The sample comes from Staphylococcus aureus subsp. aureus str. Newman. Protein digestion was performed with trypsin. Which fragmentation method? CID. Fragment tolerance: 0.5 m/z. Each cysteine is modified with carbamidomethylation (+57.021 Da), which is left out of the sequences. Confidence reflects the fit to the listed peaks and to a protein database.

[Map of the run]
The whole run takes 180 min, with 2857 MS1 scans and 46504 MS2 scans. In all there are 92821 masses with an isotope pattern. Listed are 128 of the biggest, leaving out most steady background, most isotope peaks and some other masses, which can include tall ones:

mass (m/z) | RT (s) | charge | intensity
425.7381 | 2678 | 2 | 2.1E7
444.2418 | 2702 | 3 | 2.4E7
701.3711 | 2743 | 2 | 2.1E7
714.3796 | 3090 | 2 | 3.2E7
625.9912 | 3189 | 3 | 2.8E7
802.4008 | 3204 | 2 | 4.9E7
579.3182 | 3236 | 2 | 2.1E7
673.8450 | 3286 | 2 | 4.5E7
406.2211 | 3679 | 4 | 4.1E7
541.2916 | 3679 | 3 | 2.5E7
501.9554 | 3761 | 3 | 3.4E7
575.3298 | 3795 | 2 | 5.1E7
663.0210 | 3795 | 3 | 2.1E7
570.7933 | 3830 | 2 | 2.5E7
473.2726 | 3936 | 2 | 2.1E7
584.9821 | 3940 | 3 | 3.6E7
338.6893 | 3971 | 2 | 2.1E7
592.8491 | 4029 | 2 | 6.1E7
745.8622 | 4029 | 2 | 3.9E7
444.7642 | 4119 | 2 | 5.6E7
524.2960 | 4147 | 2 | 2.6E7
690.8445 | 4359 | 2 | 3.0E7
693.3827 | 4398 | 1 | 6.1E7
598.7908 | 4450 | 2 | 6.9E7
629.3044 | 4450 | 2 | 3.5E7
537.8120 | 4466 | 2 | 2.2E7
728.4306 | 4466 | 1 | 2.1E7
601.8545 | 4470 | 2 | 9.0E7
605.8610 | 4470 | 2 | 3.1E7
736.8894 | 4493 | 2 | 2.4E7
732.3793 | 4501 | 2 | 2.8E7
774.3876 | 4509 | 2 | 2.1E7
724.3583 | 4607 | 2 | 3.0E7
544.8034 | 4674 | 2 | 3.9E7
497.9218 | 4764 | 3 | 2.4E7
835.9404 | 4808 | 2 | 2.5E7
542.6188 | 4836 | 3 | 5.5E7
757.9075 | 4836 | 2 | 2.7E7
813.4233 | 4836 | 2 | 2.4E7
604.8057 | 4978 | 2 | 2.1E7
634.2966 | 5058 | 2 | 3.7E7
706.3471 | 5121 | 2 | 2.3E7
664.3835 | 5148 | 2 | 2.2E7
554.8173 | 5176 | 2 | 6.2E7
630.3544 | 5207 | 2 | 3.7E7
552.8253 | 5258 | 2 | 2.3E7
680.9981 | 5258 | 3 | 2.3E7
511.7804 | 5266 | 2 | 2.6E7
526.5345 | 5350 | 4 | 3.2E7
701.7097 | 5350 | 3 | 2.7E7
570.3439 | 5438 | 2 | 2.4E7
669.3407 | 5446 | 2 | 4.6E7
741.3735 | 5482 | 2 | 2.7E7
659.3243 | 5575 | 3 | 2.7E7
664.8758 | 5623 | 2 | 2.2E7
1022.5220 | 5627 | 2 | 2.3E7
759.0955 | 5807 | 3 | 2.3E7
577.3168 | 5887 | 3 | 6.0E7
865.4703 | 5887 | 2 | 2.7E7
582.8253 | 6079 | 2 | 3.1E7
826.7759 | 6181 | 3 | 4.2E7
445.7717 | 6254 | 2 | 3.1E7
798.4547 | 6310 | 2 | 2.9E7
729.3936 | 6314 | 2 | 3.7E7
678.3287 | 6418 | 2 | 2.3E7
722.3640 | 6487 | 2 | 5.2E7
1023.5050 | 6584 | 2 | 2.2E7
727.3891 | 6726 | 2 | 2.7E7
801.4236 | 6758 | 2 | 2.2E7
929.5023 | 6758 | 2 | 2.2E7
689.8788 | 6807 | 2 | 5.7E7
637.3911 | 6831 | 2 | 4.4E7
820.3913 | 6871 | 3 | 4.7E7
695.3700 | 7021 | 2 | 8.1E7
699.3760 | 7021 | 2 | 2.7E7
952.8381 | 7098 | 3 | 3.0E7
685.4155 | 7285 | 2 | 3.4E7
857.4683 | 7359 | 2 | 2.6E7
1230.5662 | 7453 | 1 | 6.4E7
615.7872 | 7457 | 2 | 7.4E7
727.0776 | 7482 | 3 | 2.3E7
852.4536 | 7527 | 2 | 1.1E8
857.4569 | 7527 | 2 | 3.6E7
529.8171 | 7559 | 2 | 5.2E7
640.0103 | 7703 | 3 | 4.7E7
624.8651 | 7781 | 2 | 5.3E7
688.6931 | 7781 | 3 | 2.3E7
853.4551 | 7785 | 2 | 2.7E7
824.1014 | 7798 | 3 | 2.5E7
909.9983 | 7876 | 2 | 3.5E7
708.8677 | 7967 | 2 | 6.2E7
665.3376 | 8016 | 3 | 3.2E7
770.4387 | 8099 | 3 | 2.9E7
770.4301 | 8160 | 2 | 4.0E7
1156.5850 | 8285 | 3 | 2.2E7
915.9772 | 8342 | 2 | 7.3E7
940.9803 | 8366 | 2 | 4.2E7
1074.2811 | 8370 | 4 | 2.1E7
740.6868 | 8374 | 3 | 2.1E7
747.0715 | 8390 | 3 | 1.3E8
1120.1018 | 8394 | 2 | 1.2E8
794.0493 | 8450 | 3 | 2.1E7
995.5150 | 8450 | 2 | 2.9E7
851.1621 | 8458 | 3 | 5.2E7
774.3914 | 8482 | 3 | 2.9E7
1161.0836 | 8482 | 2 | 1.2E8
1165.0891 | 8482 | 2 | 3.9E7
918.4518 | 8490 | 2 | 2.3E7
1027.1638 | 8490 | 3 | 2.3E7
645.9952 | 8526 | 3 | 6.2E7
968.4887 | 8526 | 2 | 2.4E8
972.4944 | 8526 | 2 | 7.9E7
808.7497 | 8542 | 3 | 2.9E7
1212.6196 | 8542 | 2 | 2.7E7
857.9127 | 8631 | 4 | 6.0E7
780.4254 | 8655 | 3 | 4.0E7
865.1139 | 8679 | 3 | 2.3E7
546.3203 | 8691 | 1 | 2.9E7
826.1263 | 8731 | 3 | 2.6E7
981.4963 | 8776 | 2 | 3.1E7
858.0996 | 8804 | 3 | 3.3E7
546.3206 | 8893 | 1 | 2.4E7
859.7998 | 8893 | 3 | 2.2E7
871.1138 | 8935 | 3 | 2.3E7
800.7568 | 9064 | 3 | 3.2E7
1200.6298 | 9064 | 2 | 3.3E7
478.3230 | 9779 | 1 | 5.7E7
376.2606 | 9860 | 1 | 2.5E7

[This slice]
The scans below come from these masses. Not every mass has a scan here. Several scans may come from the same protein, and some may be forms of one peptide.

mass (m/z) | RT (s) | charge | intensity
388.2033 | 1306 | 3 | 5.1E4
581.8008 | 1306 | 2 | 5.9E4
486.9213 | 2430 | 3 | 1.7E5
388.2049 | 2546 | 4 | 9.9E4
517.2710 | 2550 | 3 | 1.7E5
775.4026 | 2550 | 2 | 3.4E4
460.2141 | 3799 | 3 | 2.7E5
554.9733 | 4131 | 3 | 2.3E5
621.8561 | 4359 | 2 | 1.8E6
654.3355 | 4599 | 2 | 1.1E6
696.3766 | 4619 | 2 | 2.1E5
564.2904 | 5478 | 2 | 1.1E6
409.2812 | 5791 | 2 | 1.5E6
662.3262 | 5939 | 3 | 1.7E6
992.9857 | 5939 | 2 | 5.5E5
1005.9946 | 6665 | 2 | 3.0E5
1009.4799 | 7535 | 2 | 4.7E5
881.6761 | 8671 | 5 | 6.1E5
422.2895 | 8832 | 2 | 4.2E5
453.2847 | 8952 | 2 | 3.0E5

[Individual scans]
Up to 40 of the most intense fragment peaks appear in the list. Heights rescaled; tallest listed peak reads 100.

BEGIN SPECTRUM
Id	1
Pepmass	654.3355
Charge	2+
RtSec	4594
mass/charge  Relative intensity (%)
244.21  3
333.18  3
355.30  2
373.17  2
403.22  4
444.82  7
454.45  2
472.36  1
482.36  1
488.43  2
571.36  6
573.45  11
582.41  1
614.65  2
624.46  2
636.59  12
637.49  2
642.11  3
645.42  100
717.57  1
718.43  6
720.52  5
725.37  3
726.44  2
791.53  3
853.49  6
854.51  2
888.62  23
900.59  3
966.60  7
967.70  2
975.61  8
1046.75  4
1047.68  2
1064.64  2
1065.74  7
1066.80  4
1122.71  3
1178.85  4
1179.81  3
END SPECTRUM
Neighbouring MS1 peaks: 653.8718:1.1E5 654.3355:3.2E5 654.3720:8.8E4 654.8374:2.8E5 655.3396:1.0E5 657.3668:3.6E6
Peptide: QGFSPAFTVEPK
Probability correct: 99%
Source protein: Uncharacterized protein SAV1352 (SAV1352, Q99UC6)
Peak identities: y2 at 244.21, b3 at 333.18, b4-NH3 at 403.22, y8²⁺ at 444.82, y4 at 472.36, b6-NH3 at 571.36, y5 at 573.45, parent-H2O²⁺ at 645.42, b7-NH3 at 718.43, y6 at 720.52, y7 at 791.53, y8 at 888.62, y9 at 975.61, b10-H2O at 1046.75, b10 at 1064.64, y10 at 1122.71

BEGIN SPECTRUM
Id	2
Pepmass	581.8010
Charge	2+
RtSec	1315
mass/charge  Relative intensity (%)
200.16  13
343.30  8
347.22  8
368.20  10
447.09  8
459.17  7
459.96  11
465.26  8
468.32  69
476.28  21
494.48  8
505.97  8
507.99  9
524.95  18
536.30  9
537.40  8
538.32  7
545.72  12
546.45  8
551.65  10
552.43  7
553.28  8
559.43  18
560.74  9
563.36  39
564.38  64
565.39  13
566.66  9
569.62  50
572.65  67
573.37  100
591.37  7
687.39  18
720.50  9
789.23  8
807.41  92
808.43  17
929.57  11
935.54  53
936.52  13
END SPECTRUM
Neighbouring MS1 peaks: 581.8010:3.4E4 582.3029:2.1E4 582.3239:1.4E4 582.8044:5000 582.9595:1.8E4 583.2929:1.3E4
Peptide: NIKSEDEISK
Probability correct: 99%
Source protein: Uncharacterized peptidase SAV1708 (SAV1708, Q99TF5)
Peak identities: a2 at 200.16, y3 at 347.22, b8²⁺ at 465.26, y8²⁺ at 468.32, y4 at 476.28, y9²⁺ at 524.95, parent-H2O²⁺ at 572.65, y5 at 591.37, b6 at 687.39, y6 at 720.50, y7-H2O at 789.23, y7 at 807.41, y7+i at 808.43, b8 at 929.57, y8 at 935.54, y8+i at 936.52

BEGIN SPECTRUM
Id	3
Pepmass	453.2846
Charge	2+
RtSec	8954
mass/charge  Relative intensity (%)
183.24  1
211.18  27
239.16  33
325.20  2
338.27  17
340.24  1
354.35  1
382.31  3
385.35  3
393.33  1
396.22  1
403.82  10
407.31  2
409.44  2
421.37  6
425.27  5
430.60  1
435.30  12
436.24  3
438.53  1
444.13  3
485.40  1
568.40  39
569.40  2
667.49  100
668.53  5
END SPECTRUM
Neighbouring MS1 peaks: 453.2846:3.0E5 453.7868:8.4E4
Peptide: [Delta:H(2)C(2)]-VLVFFVR
Probability correct: 80%
Source protein: Uncharacterized protein SAV1352 (SAV1352, Q99UC6), if the peptide is right
Peak identities: a2 at 211.18, b2 at 239.16, b3 at 338.27, y3 at 421.37, b4 at 485.40, y4 at 568.40, y4+i at 569.40, y5 at 667.49, y5+i at 668.53

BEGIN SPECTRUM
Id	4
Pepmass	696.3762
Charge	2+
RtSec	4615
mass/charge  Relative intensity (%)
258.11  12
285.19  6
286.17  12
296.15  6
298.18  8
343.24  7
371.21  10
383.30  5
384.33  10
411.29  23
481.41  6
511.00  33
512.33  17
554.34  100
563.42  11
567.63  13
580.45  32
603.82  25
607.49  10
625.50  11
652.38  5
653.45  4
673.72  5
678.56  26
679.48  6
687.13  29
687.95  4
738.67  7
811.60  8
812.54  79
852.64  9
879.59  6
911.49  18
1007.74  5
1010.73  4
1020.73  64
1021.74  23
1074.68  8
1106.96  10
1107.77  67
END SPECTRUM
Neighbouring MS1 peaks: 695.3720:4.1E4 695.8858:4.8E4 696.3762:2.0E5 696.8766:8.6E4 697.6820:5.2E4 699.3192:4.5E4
Peptide: ANVPVVPGSDGLMK[Label:13C(6)15N(2)]
Probability correct: 90%
Source protein: Biotin carboxylase (QU38_09300, A0AA40JNC2)
Peak identities: b3 at 285.19, y2 at 286.17, b5 at 481.41, y11²⁺ or y5-NH3 at 554.34, b6-NH3 at 563.42, b6 at 580.45, y12²⁺ at 603.82, y8 at 812.54, y9 at 911.49, y10 at 1010.73, y11 at 1107.77

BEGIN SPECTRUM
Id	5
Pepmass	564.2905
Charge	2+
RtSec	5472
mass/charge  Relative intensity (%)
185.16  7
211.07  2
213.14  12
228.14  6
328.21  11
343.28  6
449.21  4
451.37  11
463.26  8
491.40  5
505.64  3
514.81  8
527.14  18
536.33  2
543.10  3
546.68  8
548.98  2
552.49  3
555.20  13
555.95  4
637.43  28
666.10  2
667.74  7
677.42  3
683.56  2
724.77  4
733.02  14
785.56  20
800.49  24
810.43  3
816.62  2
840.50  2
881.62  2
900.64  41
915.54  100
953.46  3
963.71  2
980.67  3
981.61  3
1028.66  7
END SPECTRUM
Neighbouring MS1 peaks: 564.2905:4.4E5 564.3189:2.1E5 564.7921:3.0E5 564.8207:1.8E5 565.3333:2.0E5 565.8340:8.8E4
Peptide: VLDYADYIR
Probability correct: 99%
Source protein: HTH cro/C1-type domain-containing protein (NWMN_0266, A0A0H3K604)
Peak identities: a2 at 185.16, b2 at 213.14, b3 at 328.21, y3 at 451.37, b4 at 491.40, y8²⁺ at 514.81, parent-H2O²⁺ at 555.20, y5 at 637.43, b6 at 677.42, y6 at 800.49, b7 at 840.50, y7 at 915.54, b8 at 953.46, y8 at 1028.66

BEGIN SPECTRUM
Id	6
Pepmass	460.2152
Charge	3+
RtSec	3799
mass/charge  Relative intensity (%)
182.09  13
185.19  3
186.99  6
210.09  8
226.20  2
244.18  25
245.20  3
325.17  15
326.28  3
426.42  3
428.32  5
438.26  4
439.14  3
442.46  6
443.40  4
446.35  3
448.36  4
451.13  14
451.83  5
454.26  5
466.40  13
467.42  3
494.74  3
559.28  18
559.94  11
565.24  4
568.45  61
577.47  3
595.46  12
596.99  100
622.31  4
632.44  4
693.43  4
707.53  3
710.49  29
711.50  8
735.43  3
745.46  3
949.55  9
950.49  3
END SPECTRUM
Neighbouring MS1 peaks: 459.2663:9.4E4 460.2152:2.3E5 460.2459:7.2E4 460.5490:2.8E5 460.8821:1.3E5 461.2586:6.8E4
Peptide: GEGFLTDHYDPK
Probability correct: 90%
Source protein: Zinc metallopeptidase (NWMN_1371, A0A0H3K868)
Peak identities: b2 at 186.99, y2 or b3 at 244.18, y7²⁺ at 438.26, y8²⁺ at 494.74, b10-H2O²⁺ or y9-H2O²⁺ at 559.28, y9²⁺ or b10²⁺ at 568.45, y10²⁺ at 596.99

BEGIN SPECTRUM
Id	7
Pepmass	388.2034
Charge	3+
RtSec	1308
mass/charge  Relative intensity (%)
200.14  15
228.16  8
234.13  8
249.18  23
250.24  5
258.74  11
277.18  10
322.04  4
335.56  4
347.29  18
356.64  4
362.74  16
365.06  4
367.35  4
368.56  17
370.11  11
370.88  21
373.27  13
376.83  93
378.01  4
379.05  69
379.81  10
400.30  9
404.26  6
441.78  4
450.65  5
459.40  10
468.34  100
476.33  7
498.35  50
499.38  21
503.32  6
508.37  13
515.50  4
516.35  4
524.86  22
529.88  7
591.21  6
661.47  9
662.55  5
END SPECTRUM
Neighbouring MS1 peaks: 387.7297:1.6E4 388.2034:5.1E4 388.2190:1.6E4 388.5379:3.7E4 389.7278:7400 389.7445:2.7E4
Same neutral mass as scan 2, at another charge and at about the same time. The peaks in common include that scan's y3, y4, y5, y8²⁺ and y9²⁺.
Peptide: NIKSEDEISK
Probability correct: 99%
Source protein: Uncharacterized peptidase SAV1708 (SAV1708, Q99TF5)
Peak identities: a2 at 200.14, b2 at 228.16, y2 at 234.13, y3 at 347.29, y7²⁺ at 404.26, y8-H2O²⁺ or y4-NH3 at 459.40, y8²⁺ at 468.34, y4 at 476.33, y9²⁺ at 524.86, y5 at 591.21

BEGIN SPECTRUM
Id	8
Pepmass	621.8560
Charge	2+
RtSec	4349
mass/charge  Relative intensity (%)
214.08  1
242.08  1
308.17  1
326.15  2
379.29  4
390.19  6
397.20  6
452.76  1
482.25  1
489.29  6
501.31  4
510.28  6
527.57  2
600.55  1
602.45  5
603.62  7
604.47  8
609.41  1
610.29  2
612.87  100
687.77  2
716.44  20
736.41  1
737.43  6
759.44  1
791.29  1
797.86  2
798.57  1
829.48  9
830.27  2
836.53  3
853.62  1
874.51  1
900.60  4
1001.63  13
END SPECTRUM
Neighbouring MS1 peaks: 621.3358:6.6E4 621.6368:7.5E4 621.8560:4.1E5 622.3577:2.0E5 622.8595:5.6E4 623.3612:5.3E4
Peptide: QITALNIVNEK
Probability correct: 99%
Source protein: Zinc metallopeptidase (NWMN_1371, A0A0H3K868)
Peak identities: b3-NH3 at 326.15, y3 at 390.19, b4-NH3 at 397.20, y4 at 489.29, y9²⁺ at 501.31, b5-NH3 at 510.28, y5 at 602.45, parent-H2O²⁺ at 612.87, y6 at 716.44, b7-NH3 at 737.43, y7 at 829.48, b8-NH3 at 836.53, y8 at 900.60, y9 at 1001.63

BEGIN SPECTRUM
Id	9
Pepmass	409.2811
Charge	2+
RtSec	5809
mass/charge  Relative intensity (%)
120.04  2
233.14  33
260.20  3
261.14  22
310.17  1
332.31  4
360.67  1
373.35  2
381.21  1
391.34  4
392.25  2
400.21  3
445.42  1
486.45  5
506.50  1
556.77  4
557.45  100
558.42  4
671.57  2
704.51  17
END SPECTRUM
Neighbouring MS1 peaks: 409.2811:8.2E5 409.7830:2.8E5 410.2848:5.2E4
Peptide: LFALLIK
Probability correct: 99%
Source protein: Uncharacterized peptidase SAV1708 (SAV1708, Q99TF5)
Peak identities: imm F at 120.04, a2 at 233.14, y2 at 260.20, b2 at 261.14, b3 at 332.31, y3 at 373.35, parent-H2O²⁺ at 400.21, b4 at 445.42, y4 at 486.45, y5 at 557.45, b5 at 558.42, b6 at 671.57, y6 at 704.51

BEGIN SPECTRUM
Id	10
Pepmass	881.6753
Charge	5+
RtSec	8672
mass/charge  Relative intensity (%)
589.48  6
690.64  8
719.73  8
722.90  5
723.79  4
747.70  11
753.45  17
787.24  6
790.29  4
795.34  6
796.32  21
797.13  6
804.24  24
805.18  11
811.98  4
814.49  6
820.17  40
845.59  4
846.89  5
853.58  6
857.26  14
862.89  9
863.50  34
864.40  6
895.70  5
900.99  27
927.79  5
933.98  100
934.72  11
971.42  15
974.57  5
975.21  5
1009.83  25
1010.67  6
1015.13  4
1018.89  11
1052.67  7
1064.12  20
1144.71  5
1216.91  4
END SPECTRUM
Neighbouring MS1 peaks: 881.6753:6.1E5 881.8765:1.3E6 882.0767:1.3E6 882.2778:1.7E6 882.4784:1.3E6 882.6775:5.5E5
Peptide: FGEPSKEAQEIYNIVLEAETSAIQAIKPGIPLKDIDHIAR
Probability correct: 90%
Source protein: Uncharacterized peptidase SAV1708 (SAV1708, Q99TF5)
Peak identities: y10²⁺ at 589.48, y20³⁺ at 719.73, y13²⁺ at 722.90, b13²⁺ or y21-NH3³⁺ at 747.70, y21³⁺ at 753.45, y22³⁺ at 796.32, b14²⁺ at 804.24, y23³⁺ at 820.17, b15²⁺ at 853.58, y24³⁺ at 862.89, b16-H2O²⁺ or y25³⁺ at 900.99, y26³⁺ at 933.98, y27³⁺ at 971.42

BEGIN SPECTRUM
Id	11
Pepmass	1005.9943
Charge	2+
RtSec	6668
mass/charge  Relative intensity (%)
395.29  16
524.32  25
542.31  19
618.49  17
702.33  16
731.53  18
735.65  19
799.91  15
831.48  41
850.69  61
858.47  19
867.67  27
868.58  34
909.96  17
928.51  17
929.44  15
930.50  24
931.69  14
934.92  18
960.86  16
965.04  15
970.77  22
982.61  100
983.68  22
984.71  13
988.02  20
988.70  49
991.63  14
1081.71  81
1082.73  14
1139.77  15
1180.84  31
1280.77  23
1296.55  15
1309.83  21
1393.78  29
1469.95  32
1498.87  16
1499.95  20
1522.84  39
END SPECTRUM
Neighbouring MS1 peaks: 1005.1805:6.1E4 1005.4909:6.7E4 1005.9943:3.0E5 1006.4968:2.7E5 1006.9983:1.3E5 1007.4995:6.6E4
Peptide: [Delta:H(2)C(2)]-EGVTECEVVNHIEQTIK
Probability correct: 90%
Source protein: a variant or close relative of Uncharacterized peptidase SAV1708 (SAV1708, Q99TF5)
Peak identities: b4-H2O at 395.29, b5-H2O at 524.32, b5 at 542.31, y5 at 618.49, b6 at 702.33, y6 at 731.53, y12²⁺ at 735.65, y13²⁺ at 799.91, b7 at 831.48, y14²⁺ at 850.69, y7 at 868.58, y16²⁺ at 928.51, b8 at 930.50, b8+i at 931.69, y8 at 982.61, y8+i at 983.68, y9 at 1081.71, y9+i at 1082.73, y10 at 1180.84, b11 at 1280.77, y11 at 1309.83, b12 at 1393.78, y12 at 1469.95, b13 at 1522.84

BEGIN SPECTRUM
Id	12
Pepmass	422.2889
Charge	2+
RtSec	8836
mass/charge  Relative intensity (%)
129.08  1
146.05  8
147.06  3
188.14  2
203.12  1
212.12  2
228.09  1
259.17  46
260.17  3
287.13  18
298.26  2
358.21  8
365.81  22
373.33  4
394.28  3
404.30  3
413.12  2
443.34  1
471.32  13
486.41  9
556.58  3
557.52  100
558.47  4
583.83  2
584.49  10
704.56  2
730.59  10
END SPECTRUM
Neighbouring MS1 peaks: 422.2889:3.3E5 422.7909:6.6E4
Against scan 9, this peptide measures about 26.02 Da heavier. Shared peaks include that scan's y3, y4 and y5. Moved by the same mass: that scan's b2 to 287.13, b3 to 358.21, b4 to 471.32, b5 to 584.49.
Peptide: [Delta:H(2)C(2)]-LFALLIK
Probability correct: 70%
Source protein: Uncharacterized peptidase SAV1708 (SAV1708, Q99TF5), if the peptide is right
Peak identities: a2 at 259.17, b2 at 287.13, b3 at 358.21, y3 at 373.33, b4 at 471.32, y4 at 486.41, y5 at 557.52, y5+i at 558.47, b5 at 584.49

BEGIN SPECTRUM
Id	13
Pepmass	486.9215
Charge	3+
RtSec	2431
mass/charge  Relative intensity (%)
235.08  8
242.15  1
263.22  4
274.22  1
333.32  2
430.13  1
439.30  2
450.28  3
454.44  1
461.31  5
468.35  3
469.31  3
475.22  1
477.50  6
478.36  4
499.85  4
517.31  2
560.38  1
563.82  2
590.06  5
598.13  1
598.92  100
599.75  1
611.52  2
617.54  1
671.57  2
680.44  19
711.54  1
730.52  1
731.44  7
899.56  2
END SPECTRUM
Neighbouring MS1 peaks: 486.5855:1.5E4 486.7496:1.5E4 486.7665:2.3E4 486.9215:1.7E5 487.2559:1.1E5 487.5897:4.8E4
Peptide: VYYRPGYVQTGR
Probability correct: 99%
Source protein: Peptidase M20 dimerisation domain-containing protein (NWMN_0047, A0A0H3K5J0)
Peak identities: a2 at 235.08, b2 at 263.22, y8²⁺ at 439.30, b7²⁺ at 450.28, y4 at 461.31, b8²⁺ at 499.85, y9²⁺ at 517.31, b9²⁺ at 563.82, y10-H2O²⁺ at 590.06, y10²⁺ at 598.92, y11²⁺ at 680.44, b7 at 899.56

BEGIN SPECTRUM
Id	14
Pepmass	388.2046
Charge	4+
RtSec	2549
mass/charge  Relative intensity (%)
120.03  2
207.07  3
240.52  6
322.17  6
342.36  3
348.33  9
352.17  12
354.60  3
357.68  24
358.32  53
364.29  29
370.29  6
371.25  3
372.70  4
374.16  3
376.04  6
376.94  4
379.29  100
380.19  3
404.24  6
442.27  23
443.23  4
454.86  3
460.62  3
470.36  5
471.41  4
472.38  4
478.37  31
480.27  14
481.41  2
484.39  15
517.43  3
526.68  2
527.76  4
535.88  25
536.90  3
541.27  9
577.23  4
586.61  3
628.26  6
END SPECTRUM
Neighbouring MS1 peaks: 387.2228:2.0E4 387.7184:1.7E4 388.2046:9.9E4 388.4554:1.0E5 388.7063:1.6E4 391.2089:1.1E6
Peptide: VARDEKELETGFR
Probability correct: 99%
Source protein: Biotin carboxylase (QU38_09300, A0AA40JNC2)
Peak identities: imm F at 120.03, y2 at 322.17, b9³⁺ at 357.68, y3 at 379.29, y3+i at 380.19, b4 at 442.27, b4+i at 443.23, y12-H2O³⁺ at 478.37, y4 at 480.27, y4+i at 481.41, y12³⁺ at 484.39, b9²⁺ at 535.88

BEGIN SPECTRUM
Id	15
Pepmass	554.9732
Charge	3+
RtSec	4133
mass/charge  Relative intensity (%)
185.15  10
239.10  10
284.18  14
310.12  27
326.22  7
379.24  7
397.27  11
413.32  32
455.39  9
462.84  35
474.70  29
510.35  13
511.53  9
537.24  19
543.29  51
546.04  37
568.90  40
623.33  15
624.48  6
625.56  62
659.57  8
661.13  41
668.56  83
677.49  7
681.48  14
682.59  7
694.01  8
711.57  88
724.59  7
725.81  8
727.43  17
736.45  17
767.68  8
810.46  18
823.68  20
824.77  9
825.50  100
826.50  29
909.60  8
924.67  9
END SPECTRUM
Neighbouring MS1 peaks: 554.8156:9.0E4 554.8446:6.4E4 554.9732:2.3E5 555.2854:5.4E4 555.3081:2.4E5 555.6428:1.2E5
Compared with scan 8, the neutral mass is about 420.20 Da heavier. Moved by the same mass, divided by the ion's charge: scan 8's y3 to 810.46 (y6 here), y4 to 909.60 (y7 here), y9²⁺ to 711.57 (y12²⁺ here).
Peptide: QITALNIVNEKEYK
Probability correct: 99%
Source protein: Zinc metallopeptidase (NWMN_1371, A0A0H3K868)
Peak identities: y4²⁺ at 284.18, y2 at 310.12, b3-NH3 at 326.22, b4-NH3 at 397.27, y7²⁺ at 455.39, y12³⁺ at 474.70, b5-NH3 at 510.35, y9²⁺ at 568.90, b6-H2O at 623.33, b6-H2O+i at 624.48, y10²⁺ at 625.56, y11²⁺ at 661.13, b12-H2O²⁺ at 668.56, b12²⁺ at 677.49, y12²⁺ at 711.57, b7-H2O at 736.45, y6 at 810.46, y7 at 909.60

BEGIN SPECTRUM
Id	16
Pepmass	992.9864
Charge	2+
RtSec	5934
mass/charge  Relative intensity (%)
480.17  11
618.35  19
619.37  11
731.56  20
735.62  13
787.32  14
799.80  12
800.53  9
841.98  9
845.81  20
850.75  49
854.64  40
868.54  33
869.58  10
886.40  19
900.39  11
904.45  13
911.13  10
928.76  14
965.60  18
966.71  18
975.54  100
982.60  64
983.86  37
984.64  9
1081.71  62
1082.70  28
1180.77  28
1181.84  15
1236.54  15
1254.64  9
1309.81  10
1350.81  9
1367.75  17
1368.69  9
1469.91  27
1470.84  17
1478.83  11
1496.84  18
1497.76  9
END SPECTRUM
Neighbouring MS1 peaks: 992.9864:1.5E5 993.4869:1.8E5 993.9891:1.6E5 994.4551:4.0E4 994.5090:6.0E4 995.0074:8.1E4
Against scan 11, this peptide measures about 26.02 Da lighter. Recurring here: scan 11's y8, y9, y10, y11, y12, y12²⁺, y14²⁺ and y16²⁺. Moved by the same mass: scan 11's b8 to 904.45, b11 to 1254.64, b12 to 1367.75, b13 to 1496.84.
Peptide: EGVTECEVVNHIEQTIK
Probability correct: 99%
Source protein: a variant or close relative of Uncharacterized peptidase SAV1708 (SAV1708, Q99TF5)
Peak identities: y5 at 618.35, y6 at 731.56, y12²⁺ at 735.62, b7-H2O at 787.32, y14²⁺ at 850.75, b15-H2O²⁺ at 854.64, y7 at 868.54, y7+i at 869.58, b8-H2O at 886.40, b8 at 904.45, y16²⁺ at 928.76, y8-NH3 at 965.60, a9 at 975.54, y8 at 982.60, parent-H2O²⁺ at 983.86, y9 at 1081.71, y9+i at 1082.70, y10 at 1180.77, y10+i at 1181.84, b11-H2O at 1236.54, b11 at 1254.64, y11 at 1309.81, b12 at 1367.75, b12+i at 1368.69, y12 at 1469.91, y12+i at 1470.84, b13-H2O at 1478.83, b13 at 1496.84, b13+i at 1497.76

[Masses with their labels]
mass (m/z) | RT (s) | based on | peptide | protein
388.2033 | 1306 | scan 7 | NIKSEDEISK | SAV1708
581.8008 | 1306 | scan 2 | NIKSEDEISK | SAV1708
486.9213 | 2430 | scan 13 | VYYRPGYVQTGR | Peptidase M20 dimerisation domain-containing protein (A0A0H3K5J0)
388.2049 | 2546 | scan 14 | VARDEKELETGFR | Biotin carboxylase (A0AA40JNC2)
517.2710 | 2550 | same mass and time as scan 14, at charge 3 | VARDEKELETGFR | Biotin carboxylase (A0AA40JNC2)
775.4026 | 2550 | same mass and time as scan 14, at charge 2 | VARDEKELETGFR | Biotin carboxylase (A0AA40JNC2)
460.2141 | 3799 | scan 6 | GEGFLTDHYDPK | Zinc metallopeptidase (A0A0H3K868)
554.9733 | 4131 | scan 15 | QITALNIVNEKEYK | Zinc metallopeptidase (A0A0H3K868)
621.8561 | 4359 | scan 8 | QITALNIVNEK | Zinc metallopeptidase (A0A0H3K868)
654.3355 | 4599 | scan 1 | QGFSPAFTVEPK | SAV1352
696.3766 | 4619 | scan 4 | ANVPVVPGSDGLMK[Label:13C(6)15N(2)] | Biotin carboxylase (A0AA40JNC2)
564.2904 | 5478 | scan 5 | VLDYADYIR | HTH cro/C1-type domain-containing protein (A0A0H3K604)
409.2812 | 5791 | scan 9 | LFALLIK | SAV1708
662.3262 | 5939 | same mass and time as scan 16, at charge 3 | EGVTECEVVNHIEQTIK | a variant or close relative of SAV1708
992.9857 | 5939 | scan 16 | EGVTECEVVNHIEQTIK | a variant or close relative of SAV1708
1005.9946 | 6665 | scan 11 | [Delta:H(2)C(2)]-EGVTECEVVNHIEQTIK | a variant or close relative of SAV1708
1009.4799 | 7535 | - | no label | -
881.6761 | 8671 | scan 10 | FGEPSKEAQEIYNIVLEAETSAIQAIKPGIPLKDIDHIAR | SAV1708
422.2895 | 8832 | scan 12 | [Delta:H(2)C(2)]-LFALLIK (uncertain) | SAV1708, if the peptide is right
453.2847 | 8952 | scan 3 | [Delta:H(2)C(2)]-VLVFFVR (uncertain) | SAV1352, if the peptide is right

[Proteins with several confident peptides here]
- Scans 2, 7, 9, 10, 11 and 16: 4 peptides of Uncharacterized peptidase SAV1708 (SAV1708, Q99TF5) or of its close relatives. Scan 12 may belong here too.
- Scans 4 and 14: 2 peptides of Biotin carboxylase (QU38_09300, A0AA40JNC2). These scans cover residues 125-138 and 169-181 of its 451 residues.
- Scans 6, 8 and 15: 3 peptides of Zinc metallopeptidase (NWMN_1371, A0A0H3K868). These scans cover residues 67-78 and 187-200 of its 235 residues.